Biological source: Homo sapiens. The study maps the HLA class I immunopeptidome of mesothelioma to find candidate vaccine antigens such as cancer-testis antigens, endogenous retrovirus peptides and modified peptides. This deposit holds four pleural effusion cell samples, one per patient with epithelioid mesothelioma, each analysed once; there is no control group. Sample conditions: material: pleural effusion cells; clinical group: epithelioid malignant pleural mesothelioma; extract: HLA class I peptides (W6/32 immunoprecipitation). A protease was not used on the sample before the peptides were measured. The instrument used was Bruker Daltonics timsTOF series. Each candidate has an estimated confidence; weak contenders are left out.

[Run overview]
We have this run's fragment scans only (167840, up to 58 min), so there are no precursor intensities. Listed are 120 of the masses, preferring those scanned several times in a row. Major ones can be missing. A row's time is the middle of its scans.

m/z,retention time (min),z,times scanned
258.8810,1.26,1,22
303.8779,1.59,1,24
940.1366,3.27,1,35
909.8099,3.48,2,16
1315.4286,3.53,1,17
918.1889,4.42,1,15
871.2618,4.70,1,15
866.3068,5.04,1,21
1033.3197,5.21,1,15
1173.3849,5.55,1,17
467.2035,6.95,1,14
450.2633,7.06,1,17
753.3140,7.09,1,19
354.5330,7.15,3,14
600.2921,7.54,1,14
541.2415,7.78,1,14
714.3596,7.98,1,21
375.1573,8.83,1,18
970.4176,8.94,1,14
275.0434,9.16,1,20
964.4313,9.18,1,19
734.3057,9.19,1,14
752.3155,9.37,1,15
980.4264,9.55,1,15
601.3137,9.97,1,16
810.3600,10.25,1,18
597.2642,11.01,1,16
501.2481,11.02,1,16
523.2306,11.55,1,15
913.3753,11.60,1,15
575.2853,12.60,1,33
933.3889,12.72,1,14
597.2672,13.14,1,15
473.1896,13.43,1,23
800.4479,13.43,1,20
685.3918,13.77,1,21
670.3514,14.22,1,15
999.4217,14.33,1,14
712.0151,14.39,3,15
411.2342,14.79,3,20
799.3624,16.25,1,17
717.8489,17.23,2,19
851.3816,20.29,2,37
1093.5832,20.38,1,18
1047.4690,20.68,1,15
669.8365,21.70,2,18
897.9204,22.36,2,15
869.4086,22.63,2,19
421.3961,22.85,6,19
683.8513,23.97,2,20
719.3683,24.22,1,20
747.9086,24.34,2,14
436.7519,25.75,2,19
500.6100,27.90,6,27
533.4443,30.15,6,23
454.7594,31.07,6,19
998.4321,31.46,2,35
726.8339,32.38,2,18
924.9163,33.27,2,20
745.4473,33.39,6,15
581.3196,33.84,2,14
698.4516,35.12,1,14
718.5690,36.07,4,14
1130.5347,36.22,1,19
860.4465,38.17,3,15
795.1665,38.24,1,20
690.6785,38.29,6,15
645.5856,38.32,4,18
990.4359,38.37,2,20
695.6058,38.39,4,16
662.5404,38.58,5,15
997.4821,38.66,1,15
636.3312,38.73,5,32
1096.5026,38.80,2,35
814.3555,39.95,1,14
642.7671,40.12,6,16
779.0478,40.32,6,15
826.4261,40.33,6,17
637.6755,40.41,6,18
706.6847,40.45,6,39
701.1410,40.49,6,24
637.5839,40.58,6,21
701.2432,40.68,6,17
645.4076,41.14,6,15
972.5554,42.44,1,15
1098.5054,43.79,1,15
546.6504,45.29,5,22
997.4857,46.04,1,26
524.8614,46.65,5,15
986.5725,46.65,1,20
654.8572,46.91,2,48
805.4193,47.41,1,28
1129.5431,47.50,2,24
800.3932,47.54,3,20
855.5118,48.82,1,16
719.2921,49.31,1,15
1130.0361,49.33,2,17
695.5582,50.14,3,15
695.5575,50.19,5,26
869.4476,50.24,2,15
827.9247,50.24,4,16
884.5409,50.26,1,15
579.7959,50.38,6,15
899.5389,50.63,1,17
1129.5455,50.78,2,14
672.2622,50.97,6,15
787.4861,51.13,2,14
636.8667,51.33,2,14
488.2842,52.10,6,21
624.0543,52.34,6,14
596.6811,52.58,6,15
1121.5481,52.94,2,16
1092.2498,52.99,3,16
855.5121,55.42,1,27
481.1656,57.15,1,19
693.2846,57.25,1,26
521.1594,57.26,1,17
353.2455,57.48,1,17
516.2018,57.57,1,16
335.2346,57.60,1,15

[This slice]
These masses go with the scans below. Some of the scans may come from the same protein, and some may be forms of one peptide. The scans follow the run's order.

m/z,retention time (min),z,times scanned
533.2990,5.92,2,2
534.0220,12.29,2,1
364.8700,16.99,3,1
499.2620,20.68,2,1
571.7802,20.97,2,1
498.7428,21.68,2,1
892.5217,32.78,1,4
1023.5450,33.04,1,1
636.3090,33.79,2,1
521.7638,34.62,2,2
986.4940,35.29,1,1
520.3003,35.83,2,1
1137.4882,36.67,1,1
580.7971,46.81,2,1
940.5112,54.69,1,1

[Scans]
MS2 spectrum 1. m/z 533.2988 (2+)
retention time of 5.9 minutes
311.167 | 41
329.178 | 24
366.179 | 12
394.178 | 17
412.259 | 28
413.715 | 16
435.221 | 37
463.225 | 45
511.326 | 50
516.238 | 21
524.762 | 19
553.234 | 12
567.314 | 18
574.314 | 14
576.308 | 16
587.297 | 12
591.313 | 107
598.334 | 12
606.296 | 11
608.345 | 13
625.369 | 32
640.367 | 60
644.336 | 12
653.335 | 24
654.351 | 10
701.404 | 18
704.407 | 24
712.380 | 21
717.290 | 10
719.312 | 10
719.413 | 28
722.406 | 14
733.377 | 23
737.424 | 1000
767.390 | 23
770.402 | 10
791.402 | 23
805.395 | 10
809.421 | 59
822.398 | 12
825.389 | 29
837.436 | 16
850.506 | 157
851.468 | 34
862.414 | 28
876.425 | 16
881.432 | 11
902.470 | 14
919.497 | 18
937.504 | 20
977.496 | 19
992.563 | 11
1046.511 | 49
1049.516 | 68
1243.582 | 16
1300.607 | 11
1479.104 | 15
Peak identities:
- 412.26: y3+ +HKK
- 511.33: y4+ +V
- 640.37: y5+ +E
- 737.42: y6+ +P
- 850.51: y7+ +I
- 329.18: b3+ +NTI
- 654.35: b6+ +PEV
- 791.40: b7+ +H
- 919.50: b8+ +K
- 719.41: y6-H2O+
- 311.17: b3-H2O+
- 902.47: b8-NH3+
- 366.18: internal EVH
- 463.23: internal PEVH
- 591.31: internal PEVHK
Proposed sequence: NTIPEVHKK
Estimated confidence: 99%
Source protein: Antizyme inhibitor 1 (AZIN1, O14977)

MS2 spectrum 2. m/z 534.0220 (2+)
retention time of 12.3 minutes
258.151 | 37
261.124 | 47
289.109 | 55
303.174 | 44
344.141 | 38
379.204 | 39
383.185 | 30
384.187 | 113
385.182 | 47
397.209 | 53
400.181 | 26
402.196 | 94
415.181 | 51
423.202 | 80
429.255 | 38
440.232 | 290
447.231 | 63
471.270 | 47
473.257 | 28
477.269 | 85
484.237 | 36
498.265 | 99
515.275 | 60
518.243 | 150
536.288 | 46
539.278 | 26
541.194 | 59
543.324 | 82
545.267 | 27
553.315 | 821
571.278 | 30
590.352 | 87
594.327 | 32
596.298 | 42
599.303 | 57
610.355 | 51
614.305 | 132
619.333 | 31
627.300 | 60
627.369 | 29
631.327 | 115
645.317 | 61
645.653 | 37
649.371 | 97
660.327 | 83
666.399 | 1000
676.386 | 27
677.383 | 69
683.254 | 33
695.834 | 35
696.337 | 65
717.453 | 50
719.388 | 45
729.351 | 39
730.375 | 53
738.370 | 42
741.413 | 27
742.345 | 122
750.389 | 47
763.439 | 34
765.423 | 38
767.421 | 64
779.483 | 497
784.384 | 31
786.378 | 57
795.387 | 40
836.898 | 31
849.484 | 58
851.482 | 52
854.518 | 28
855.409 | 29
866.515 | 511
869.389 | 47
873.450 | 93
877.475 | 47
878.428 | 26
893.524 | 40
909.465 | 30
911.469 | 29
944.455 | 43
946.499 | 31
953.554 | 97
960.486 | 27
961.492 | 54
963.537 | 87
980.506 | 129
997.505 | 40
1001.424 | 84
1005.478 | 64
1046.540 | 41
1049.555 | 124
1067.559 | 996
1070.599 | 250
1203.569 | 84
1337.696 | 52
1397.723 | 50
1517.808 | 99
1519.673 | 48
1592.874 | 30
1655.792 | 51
Peak identities: none made
Proposed sequence: unassigned

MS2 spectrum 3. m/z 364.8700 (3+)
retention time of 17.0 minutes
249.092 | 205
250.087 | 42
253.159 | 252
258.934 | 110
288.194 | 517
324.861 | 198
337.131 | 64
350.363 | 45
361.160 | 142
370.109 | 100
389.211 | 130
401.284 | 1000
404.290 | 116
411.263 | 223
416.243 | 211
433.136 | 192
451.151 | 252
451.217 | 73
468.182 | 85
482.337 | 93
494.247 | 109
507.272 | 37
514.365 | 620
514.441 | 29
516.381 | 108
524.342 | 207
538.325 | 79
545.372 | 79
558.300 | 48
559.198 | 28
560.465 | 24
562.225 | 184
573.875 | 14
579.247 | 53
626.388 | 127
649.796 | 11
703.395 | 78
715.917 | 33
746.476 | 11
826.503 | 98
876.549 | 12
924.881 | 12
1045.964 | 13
Peak identities:
- 288.19: y2+ +RL
- 401.28: y3+ +I
- 514.37: y4+ +I
- 249.09: b2+ +[-17.0265]-QH
- 451.15: b4+ +SD
- 579.25: b5+ +K
- 826.50: y7-H2O+
- 433.14: b4-H2O+
- 562.23: b5-NH3+
Proposed sequence: [-17.0265]-QHSDKIIRL
Estimated confidence: 75%
Close rivals: something unlisted, 25%
Source protein: Dual specificity protein kinase TTK (TTK, P33981), if the peptide is right

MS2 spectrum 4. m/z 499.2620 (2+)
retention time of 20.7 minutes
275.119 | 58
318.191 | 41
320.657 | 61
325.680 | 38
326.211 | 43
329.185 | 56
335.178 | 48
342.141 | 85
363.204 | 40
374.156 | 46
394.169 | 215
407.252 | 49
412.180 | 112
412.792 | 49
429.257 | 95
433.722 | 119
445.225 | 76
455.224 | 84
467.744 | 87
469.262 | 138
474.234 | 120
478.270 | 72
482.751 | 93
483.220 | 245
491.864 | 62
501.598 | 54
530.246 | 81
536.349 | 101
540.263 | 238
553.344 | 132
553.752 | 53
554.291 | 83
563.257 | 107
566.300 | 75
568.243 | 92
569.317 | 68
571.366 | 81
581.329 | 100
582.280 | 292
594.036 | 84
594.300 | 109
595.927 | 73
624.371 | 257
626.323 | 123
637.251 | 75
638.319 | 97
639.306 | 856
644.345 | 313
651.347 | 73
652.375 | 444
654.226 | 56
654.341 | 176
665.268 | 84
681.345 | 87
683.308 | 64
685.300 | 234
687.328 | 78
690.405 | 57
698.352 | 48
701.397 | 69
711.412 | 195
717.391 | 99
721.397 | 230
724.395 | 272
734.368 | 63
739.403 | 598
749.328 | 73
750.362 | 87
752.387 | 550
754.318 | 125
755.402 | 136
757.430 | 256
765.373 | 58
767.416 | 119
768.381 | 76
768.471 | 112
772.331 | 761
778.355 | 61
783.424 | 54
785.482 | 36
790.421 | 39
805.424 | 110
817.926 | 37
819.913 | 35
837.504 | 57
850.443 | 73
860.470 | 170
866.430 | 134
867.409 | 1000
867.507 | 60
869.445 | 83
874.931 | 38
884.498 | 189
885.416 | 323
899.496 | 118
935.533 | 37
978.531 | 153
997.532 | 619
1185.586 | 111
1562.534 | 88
Peak identities:
- 860.47: y8+
- 275.12: b2+ +HH
- 412.18: b3+ +H
- 483.22: b4+ +A
- 582.28: b5+ +V
- 639.31: b6+ +G
- 752.39: b7+ +L
- 866.43: b8+ +N
- 433.72: b8++
- 569.32: y6-NH3+
- 394.17: b3-H2O+
- 734.37: b7-H2O+
- 455.22: a4+
- 554.29: a5+
- 724.40: a7+
- 997.53: p+
Proposed sequence: HHHAVGLNL
Estimated confidence: 99%
Source protein: E3 SUMO-protein ligase CBX4 (CBX4, O00257)
Probable second peptide in the scan: DRVPLASKL [z=2] - b5+ 581.33, b6+ 652.38, b7+ 739.40, b8+ 867.51

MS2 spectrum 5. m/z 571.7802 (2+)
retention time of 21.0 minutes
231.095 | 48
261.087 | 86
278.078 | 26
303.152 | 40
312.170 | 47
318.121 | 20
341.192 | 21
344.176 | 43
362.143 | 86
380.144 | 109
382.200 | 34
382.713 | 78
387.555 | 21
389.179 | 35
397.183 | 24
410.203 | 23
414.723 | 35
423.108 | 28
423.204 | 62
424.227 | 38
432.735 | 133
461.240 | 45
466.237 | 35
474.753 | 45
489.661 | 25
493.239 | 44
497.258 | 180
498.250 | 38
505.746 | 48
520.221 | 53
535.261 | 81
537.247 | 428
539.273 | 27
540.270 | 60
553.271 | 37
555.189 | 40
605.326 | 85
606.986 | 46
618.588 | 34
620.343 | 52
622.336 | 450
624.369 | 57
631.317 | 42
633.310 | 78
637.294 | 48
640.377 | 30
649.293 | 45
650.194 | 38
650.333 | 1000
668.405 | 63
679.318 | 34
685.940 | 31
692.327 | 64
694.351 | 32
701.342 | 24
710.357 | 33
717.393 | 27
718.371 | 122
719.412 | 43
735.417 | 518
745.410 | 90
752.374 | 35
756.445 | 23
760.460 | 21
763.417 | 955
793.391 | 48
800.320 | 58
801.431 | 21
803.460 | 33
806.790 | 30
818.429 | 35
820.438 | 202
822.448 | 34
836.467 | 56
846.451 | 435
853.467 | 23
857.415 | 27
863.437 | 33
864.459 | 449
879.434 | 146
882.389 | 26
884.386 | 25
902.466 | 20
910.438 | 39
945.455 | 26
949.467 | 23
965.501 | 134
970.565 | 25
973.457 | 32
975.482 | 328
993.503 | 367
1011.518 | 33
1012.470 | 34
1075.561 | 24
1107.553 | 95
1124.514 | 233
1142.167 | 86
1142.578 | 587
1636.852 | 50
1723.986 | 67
Peak identities:
- 380.14: y3+ +TEM
- 493.24: y4+ +I
- 857.42: y7+ +HNL
- 423.20: b3+ +ERH
- 537.25: b4+ +N
- 650.33: b5+ +L
- 763.42: b6+ +I
- 864.46: b7+ +T
- 432.74: b7++
- 993.50: b8+ +E
- 497.26: b8++
- 261.09: y2-H2O+
- 362.14: y3-H2O+
- 498.25: y8-H2O++
- 520.22: b4-NH3+
- 633.31: b5-NH3+
- 745.41: b6-H2O+
- 846.45: b7-H2O+
- 424.23: b7-NH3++
- 975.48: b8-H2O+
- 622.34: a5+
- 735.42: a6+
- 836.47: a7+
- 965.50: a8+
- 231.10: internal TE
- 344.18: internal ITE
Proposed sequence: ERHNLITEM
Estimated confidence: 99%
Source protein: Splicing factor 1 (SF1, Q15637)

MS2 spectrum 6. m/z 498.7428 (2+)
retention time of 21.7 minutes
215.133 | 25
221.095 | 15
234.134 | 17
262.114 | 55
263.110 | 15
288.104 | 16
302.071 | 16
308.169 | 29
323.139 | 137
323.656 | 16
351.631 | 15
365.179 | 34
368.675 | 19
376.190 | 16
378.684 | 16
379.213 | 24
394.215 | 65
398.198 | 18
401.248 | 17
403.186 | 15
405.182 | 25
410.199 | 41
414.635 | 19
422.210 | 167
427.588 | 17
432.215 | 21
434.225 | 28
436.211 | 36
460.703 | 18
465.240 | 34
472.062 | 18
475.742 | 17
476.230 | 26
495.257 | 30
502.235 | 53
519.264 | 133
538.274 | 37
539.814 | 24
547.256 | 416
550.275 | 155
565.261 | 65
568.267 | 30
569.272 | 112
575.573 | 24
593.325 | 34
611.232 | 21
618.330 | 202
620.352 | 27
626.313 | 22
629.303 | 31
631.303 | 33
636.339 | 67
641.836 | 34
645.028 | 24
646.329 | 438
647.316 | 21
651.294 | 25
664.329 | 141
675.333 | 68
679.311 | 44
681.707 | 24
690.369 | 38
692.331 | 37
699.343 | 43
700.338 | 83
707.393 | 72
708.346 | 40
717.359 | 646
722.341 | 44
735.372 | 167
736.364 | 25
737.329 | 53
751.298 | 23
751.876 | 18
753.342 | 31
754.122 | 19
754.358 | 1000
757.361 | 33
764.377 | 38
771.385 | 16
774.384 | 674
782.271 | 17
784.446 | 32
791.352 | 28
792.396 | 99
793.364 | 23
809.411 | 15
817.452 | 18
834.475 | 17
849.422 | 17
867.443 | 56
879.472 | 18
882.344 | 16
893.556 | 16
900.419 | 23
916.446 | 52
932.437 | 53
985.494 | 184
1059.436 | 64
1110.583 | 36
Peak identities:
- 262.11: y2+ +GW
- 432.22: y4+ +VA
- 569.27: y5+ +H
- 754.36: y7+ +GQ
- 867.44: y8+ +I
- 434.23: y8++
- 565.26: b5+
- 664.33: b6+ +V
- 735.37: b7+ +A
- 792.40: b8+ +G
- 737.33: y7-NH3+
- 410.20: b4-H2O+
- 547.26: b5-H2O+
- 646.33: b6-H2O+
- 647.32: b6-NH3+
- 323.66: b6-H2O++
- 717.36: b7-H2O+
- 774.38: b8-H2O+
- 215.13: a2+
- 636.34: a6+
- 308.17: internal HVA
- 323.14: internal GQH
- 422.21: internal GQHV
- 736.36: b7+ isotope
Proposed sequence: EIGQHVAGW
Estimated confidence: 99%
Source protein: Peroxisomal N(1)-acetyl-spermine/spermidine oxidase (PAOX, Q6QHF9)

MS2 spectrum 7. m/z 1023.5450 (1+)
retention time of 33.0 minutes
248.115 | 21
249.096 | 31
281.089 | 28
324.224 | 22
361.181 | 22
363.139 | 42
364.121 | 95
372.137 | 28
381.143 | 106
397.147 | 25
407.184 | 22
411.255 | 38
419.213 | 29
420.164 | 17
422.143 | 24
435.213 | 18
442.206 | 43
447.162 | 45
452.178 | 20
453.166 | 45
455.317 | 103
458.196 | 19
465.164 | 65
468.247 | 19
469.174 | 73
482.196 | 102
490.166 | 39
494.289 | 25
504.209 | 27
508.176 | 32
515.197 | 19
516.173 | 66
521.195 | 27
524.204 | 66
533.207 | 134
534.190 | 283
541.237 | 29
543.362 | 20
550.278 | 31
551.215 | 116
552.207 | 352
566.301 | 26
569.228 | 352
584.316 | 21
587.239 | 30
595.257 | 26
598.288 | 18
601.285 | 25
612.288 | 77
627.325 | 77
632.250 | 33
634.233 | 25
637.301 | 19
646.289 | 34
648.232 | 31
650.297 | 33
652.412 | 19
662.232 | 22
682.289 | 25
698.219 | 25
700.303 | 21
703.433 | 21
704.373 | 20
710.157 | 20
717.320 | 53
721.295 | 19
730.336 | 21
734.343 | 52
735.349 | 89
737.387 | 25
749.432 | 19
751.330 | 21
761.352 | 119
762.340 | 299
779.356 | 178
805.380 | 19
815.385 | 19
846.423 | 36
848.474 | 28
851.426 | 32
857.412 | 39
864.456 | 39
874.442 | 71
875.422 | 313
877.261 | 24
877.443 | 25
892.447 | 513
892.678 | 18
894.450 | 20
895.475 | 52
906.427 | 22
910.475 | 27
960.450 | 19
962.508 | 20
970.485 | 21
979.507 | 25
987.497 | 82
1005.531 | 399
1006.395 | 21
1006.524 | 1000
Peak identities:
- 455.32: y4+
- 895.48: y8+
- 381.14: b3+ +QHD
- 482.20: b4+ +T
- 569.23: b5+ +S
- 779.36: b7+ +PL
- 892.45: b8+ +L
- 877.44: y8-H2O+
- 465.16: b4-NH3+
- 551.22: b5-H2O+
- 552.21: b5-NH3+
- 761.35: b7-H2O+
- 762.34: b7-NH3+
- 874.44: b8-H2O+
- 875.42: b8-NH3+
- 541.24: a5+
- 864.46: a8+
- 1005.53: p-H2O+
- 1006.52: p-NH3+
- 324.22: internal PLL
- 411.26: internal SPLL
Proposed sequence: QHDTSPLLL
Estimated confidence: 99%
Source protein: TRAF-interacting protein with FHA domain-containing protein B (TIFAB, Q6ZNK6)

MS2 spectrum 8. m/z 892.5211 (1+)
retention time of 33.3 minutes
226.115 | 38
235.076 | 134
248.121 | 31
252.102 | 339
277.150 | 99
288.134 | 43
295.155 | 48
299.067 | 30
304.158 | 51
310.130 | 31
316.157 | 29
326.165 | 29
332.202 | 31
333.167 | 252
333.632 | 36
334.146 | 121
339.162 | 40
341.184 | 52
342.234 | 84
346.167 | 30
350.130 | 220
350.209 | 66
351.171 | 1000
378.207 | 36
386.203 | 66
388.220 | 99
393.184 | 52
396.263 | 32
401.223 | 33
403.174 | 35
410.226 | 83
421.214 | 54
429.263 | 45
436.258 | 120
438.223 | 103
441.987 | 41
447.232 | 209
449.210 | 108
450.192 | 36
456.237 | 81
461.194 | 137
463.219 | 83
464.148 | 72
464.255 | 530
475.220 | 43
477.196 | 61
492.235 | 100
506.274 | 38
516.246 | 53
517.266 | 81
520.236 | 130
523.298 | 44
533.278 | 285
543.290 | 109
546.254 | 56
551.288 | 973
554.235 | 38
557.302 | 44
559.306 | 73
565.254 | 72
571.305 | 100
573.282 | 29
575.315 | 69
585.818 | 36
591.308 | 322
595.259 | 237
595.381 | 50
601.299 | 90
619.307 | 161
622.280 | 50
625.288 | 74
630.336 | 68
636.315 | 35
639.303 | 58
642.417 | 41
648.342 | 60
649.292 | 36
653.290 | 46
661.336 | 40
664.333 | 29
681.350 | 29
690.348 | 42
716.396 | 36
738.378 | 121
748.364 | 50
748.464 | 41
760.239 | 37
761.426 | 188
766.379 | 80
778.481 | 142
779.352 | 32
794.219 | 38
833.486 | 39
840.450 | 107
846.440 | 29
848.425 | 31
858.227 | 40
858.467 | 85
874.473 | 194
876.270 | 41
Peak identities:
- 342.23: y3+ +PLL
- 429.26: y4+ +S
- 778.48: y7+ +HVI
- 252.10: b2+ +NH
- 351.17: b3+ +V
- 464.26: b4+ +I
- 551.29: b5+ +S
- 648.34: b6+ +P
- 761.43: b7+ +L
- 447.23: b4-NH3+
- 533.28: b5-H2O+
- 630.34: b6-H2O+
- 436.26: a4+
- 523.30: a5+
- 350.21: internal HVI
Proposed sequence: NHVISPLL
Estimated confidence: 98%
Source protein: Antizyme inhibitor 1 (AZIN1, O14977)

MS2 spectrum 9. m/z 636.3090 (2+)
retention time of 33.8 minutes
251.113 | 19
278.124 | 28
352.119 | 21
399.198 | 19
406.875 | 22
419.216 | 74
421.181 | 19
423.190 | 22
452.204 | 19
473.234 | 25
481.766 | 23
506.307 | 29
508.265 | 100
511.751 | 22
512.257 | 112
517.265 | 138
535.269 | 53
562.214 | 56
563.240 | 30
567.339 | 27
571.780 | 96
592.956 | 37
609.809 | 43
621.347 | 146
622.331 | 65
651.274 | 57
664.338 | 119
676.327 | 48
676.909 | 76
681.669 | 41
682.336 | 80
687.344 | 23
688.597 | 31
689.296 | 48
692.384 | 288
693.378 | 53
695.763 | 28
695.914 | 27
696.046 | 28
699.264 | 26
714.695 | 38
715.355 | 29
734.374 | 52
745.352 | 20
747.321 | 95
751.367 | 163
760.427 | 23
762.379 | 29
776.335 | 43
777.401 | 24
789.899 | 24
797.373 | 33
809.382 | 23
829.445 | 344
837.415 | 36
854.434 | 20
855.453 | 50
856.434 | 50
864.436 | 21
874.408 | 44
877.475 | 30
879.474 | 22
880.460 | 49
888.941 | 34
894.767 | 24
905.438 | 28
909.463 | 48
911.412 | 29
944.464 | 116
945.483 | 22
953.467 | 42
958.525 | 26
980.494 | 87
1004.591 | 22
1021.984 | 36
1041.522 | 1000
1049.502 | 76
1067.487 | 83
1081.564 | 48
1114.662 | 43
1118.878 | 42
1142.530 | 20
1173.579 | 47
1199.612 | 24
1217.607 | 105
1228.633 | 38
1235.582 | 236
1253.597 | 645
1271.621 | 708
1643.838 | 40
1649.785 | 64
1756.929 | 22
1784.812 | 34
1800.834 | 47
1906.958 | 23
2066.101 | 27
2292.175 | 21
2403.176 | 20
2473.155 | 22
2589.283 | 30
Peak identities:
- 508.27: y3+ +FRW
- 621.35: y4+ +I
- 692.38: y5+ +A
- 829.45: y6+ +H
- 944.46: y7+ +D
- 1041.52: y8+ +P
- 571.78: y9++ +T
- 651.27: b6+
- 911.41: b8+ +IF
- 512.26: y8-H2O++
- 562.21: b5-H2O+
- 1049.50: b9-H2O+
- 1271.62: p+
- 421.18: internal PDHA
- 693.38: y5+ isotope
- 945.48: y7+ isotope
Proposed sequence: ETPDHAIFRW
Estimated confidence: 99%
Source protein: Adipocyte enhancer-binding protein 1 (AEBP1, Q8IUX7)

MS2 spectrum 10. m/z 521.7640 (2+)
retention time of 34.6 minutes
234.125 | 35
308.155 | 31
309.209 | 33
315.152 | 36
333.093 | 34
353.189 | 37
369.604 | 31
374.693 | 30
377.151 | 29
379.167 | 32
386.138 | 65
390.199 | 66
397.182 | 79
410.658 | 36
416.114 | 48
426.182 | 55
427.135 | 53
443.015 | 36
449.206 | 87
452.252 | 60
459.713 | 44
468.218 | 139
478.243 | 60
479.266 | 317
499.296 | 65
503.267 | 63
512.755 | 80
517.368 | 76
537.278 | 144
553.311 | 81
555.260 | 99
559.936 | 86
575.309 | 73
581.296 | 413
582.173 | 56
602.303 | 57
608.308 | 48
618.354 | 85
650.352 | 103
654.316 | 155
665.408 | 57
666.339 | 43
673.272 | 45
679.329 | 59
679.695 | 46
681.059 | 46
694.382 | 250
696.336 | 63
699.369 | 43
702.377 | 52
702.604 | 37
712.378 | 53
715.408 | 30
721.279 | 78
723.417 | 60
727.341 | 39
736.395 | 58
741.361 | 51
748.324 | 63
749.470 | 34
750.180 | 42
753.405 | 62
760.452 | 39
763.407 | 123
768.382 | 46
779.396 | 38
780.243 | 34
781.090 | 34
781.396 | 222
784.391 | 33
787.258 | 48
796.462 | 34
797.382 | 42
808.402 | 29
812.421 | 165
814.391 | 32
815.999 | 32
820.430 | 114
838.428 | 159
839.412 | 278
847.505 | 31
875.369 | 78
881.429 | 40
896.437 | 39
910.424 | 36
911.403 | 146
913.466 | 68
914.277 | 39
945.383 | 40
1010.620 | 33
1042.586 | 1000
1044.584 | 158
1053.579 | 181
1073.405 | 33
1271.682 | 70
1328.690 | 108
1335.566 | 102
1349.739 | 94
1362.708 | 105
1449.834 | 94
Peak identities:
- 575.31: y5+
- 397.18: b4+
- 468.22: b5+ +A
- 581.30: b6+ +L
- 694.38: b7+ +L
- 781.40: b8+ +S
- 838.43: b9+ +G
- 379.17: b4-H2O+
- 763.41: b8-H2O+
- 820.43: b9-H2O+
- 753.41: a8+
- 512.76: p-H2O++
Proposed sequence: TTHGALLSGW
Estimated confidence: 99%
Source protein: Peroxisomal N(1)-acetyl-spermine/spermidine oxidase (PAOX, Q6QHF9)

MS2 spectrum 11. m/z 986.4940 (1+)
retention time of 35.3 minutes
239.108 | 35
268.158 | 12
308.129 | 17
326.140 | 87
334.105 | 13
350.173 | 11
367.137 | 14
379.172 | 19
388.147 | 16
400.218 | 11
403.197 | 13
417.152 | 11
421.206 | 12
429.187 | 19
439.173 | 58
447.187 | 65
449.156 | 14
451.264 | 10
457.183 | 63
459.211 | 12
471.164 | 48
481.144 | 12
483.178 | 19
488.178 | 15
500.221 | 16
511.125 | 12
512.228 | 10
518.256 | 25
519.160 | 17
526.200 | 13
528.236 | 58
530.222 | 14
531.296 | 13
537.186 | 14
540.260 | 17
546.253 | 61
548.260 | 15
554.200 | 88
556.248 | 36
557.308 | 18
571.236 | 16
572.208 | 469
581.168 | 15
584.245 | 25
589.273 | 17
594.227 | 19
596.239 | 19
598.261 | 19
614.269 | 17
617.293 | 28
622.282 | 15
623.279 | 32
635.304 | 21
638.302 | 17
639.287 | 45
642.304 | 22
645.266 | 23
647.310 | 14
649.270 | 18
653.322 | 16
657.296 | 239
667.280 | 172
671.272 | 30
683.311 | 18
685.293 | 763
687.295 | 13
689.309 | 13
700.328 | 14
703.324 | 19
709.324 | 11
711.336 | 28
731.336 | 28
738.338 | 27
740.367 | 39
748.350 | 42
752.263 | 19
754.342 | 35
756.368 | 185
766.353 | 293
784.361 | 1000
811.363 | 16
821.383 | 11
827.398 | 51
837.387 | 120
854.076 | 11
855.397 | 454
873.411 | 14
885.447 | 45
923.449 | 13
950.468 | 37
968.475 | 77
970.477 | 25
Peak identities:
- 885.45: y8+
- 326.14: b3+ +THS
- 457.18: b4+ +M
- 572.21: b5+ +D
- 685.29: b6+ +L
- 784.36: b7+ +V
- 855.40: b8+ +A
- 439.17: b4-H2O+
- 554.20: b5-H2O+
- 667.28: b6-H2O+
- 766.35: b7-H2O+
- 837.39: b8-H2O+
- 429.19: a4+
- 657.30: a6+
- 756.37: a7+
- 827.40: a8+
- 968.48: p-H2O+
- 334.11: internal SMD
- 447.19: internal SMDL
- 471.16: internal HSMD
Proposed sequence: THSMDLVAL
Estimated confidence: 99%
Source protein: Peroxisomal N(1)-acetyl-spermine/spermidine oxidase (PAOX, Q6QHF9)

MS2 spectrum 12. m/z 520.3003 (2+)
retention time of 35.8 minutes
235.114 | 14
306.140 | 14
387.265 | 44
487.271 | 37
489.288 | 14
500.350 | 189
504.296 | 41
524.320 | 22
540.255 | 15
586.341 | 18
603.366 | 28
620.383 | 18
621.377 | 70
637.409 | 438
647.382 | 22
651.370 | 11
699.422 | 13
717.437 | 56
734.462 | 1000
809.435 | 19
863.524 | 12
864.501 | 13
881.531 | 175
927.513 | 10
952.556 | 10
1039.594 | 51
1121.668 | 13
Peak identities:
- 387.27: y3+ +RVL
- 500.35: y4+ +L
- 637.41: y5+ +H
- 734.46: y6+ +P
- 881.53: y7+ +F
- 952.56: y8+ +A
- 306.14: b3+ +SAF
- 540.26: b5+ +PH
- 809.44: b7+ +LR
- 620.38: y5-NH3+
- 717.44: y6-NH3+
- 864.50: y7-NH3+
- 1039.59: p+
- 235.11: internal PH
- 504.30: internal PHLR
- 603.37: internal PHLRV
Proposed sequence: SAFPHLRVL
Estimated confidence: 99%
Source protein: Peroxisomal N(1)-acetyl-spermine/spermidine oxidase (PAOX, Q6QHF9)

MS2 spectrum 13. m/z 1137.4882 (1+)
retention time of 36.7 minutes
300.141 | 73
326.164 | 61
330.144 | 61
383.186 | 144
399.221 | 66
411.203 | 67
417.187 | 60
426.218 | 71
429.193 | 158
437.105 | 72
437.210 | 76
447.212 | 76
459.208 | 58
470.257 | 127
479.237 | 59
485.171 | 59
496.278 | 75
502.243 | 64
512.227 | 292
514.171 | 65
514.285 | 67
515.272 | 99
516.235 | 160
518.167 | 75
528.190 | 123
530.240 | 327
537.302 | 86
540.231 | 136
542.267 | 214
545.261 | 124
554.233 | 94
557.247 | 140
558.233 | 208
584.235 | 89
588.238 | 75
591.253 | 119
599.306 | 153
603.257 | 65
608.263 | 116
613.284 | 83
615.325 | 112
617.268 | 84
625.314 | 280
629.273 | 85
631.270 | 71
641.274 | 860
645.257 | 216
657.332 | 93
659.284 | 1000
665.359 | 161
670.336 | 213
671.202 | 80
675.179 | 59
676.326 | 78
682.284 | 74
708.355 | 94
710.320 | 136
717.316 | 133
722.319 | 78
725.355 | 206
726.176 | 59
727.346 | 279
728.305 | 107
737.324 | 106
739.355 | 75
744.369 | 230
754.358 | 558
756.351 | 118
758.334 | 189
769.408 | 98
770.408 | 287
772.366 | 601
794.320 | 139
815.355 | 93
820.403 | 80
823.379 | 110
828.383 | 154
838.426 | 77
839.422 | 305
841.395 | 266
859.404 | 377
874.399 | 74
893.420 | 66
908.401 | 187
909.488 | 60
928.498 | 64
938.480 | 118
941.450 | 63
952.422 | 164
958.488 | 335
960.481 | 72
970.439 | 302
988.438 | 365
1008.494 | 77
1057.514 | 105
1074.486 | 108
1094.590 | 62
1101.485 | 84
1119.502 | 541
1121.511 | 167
Peak identities:
- 608.26: y5+
- 794.32: y7+ +GE
- 530.24: b5+
- 659.28: b6+ +E
- 772.37: b7+ +I
- 859.40: b8+ +S
- 988.44: b9+ +E
- 512.23: b5-H2O+
- 641.27: b6-H2O+
- 754.36: b7-H2O+
- 841.40: b8-H2O+
- 970.44: b9-H2O+
- 502.24: a5+
- 744.37: a7+
- 1119.50: p-H2O+
- 429.19: internal IGEE
- 459.21: internal EEIS
Proposed sequence: ETIGEEISEM
Estimated confidence: 99%
Source protein: F-box only protein 38 (FBXO38, Q6PIJ6)

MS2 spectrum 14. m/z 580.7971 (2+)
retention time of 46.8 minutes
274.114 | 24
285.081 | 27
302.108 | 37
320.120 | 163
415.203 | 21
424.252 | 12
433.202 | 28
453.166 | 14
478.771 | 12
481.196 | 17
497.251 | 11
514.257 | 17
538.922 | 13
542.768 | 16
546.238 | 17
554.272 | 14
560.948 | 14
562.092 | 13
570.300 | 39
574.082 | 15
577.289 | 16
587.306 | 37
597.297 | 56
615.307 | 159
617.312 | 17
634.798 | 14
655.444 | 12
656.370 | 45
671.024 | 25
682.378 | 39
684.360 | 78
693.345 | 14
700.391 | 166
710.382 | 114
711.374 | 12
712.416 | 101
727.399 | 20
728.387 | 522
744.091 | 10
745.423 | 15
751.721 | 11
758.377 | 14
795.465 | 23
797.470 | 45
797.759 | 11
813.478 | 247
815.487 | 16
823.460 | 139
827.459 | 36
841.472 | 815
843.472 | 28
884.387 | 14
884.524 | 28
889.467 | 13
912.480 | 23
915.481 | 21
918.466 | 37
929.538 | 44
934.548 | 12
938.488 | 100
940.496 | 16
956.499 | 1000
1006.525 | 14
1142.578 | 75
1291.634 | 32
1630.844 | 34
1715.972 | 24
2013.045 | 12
Peak identities:
- 320.12: y2+ +DW
- 433.20: y3+ +L
- 918.47: y7+
- 514.26: b4+
- 615.31: b5+ +T
- 728.39: b6+ +I
- 841.47: b7+ +L
- 956.50: b8+ +D
- 302.11: y2-H2O+
- 415.20: y3-H2O+
- 597.30: b5-H2O+
- 710.38: b6-H2O+
- 711.37: b6-NH3+
- 823.46: b7-H2O+
- 938.49: b8-H2O+
- 587.31: a5+
- 700.39: a6+
- 813.48: a7+
Proposed sequence: ELRDTILDW
Estimated confidence: 99%
Source protein: NAD-dependent protein deacylase sirtuin-6 (SIRT6, Q8N6T7)

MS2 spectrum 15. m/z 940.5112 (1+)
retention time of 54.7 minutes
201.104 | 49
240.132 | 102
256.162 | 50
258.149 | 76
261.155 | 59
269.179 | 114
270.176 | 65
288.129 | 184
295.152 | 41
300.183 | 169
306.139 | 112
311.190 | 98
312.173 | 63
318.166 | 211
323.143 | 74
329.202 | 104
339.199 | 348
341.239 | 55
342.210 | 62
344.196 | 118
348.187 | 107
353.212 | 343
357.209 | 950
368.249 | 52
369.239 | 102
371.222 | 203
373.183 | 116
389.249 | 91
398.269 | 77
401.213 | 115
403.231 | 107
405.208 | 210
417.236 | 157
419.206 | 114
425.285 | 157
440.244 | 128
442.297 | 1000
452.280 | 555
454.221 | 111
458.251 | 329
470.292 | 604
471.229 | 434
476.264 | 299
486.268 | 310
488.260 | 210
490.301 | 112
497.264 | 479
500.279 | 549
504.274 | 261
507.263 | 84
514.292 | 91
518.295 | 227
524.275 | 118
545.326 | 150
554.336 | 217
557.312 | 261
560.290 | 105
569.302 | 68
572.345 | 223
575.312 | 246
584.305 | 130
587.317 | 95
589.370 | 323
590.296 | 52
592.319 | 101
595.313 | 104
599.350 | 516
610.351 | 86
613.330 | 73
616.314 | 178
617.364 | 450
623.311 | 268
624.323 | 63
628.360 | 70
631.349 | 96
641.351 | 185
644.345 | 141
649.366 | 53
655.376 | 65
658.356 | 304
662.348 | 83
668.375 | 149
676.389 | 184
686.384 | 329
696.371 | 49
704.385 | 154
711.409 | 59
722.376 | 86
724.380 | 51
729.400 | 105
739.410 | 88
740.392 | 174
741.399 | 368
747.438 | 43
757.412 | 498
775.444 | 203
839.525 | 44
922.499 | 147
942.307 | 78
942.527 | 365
Peak identities:
- 471.23: y4+
- 584.31: y5+ +I
- 641.35: y6+ +G
- 740.39: y7+ +V
- 300.18: b3+ +TVV
- 357.21: b4+ +G
- 470.29: b5+ +I
- 617.36: b6+ +F
- 704.39: b7+ +S
- 775.44: b8+ +A
- 306.14: y3-H2O+
- 623.31: y6-H2O+
- 722.38: y7-H2O+
- 339.20: b4-H2O+
- 452.28: b5-H2O+
- 599.35: b6-H2O+
- 686.38: b7-H2O+
- 757.41: b8-H2O+
- 442.30: a5+
- 589.37: a6+
- 676.39: a7+
- 747.44: a8+
- 922.50: p-H2O+
- 256.16: internal VVG
- 270.18: internal VGI
- 348.19: internal IFS
- 405.21: internal GIFS
- 624.32: y6-H2O+ isotope
Proposed sequence: TVVGIFSAF
Estimated confidence: 99%
Source protein: Synaptotagmin-4 (SYT4, Q9H2B2)

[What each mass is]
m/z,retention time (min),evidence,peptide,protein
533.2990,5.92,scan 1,NTIPEVHKK,AZIN1
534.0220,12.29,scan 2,not assigned,-
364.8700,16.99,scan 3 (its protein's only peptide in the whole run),[-17.0265]-QHSDKIIRL (uncertain),"TTK, if the peptide is right (rests on one peptide)"
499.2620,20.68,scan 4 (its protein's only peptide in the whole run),HHHAVGLNL,CBX4 (rests on one peptide)
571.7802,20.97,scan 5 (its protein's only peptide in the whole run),ERHNLITEM,SF1 (rests on one peptide)
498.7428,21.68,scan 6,EIGQHVAGW,PAOX
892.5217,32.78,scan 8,NHVISPLL,AZIN1
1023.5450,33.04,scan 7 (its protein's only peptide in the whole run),QHDTSPLLL,TIFAB (rests on one peptide)
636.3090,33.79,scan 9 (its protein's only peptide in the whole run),ETPDHAIFRW,AEBP1 (rests on one peptide)
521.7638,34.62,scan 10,TTHGALLSGW,PAOX
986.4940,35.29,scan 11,THSMDLVAL,PAOX
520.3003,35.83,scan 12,SAFPHLRVL,PAOX
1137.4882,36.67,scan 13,ETIGEEISEM,FBXO38
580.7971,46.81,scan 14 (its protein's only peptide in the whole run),ELRDTILDW,SIRT6 (rests on one peptide)
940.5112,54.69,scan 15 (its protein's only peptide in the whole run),TVVGIFSAF,SYT4 (rests on one peptide)

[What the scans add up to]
- Scans 1 and 8: 2 peptides of Antizyme inhibitor 1 (AZIN1, O14977). These scans cover residues 249-256 and 333-341 of its 448 residues.
- Scans 6, 10, 11 and 12: 4 peptides of Peroxisomal N(1)-acetyl-spermine/spermidine oxidase (PAOX, Q6QHF9). These scans cover residues 36-44, 162-170, 197-205 and 481-490 of its 511 residues.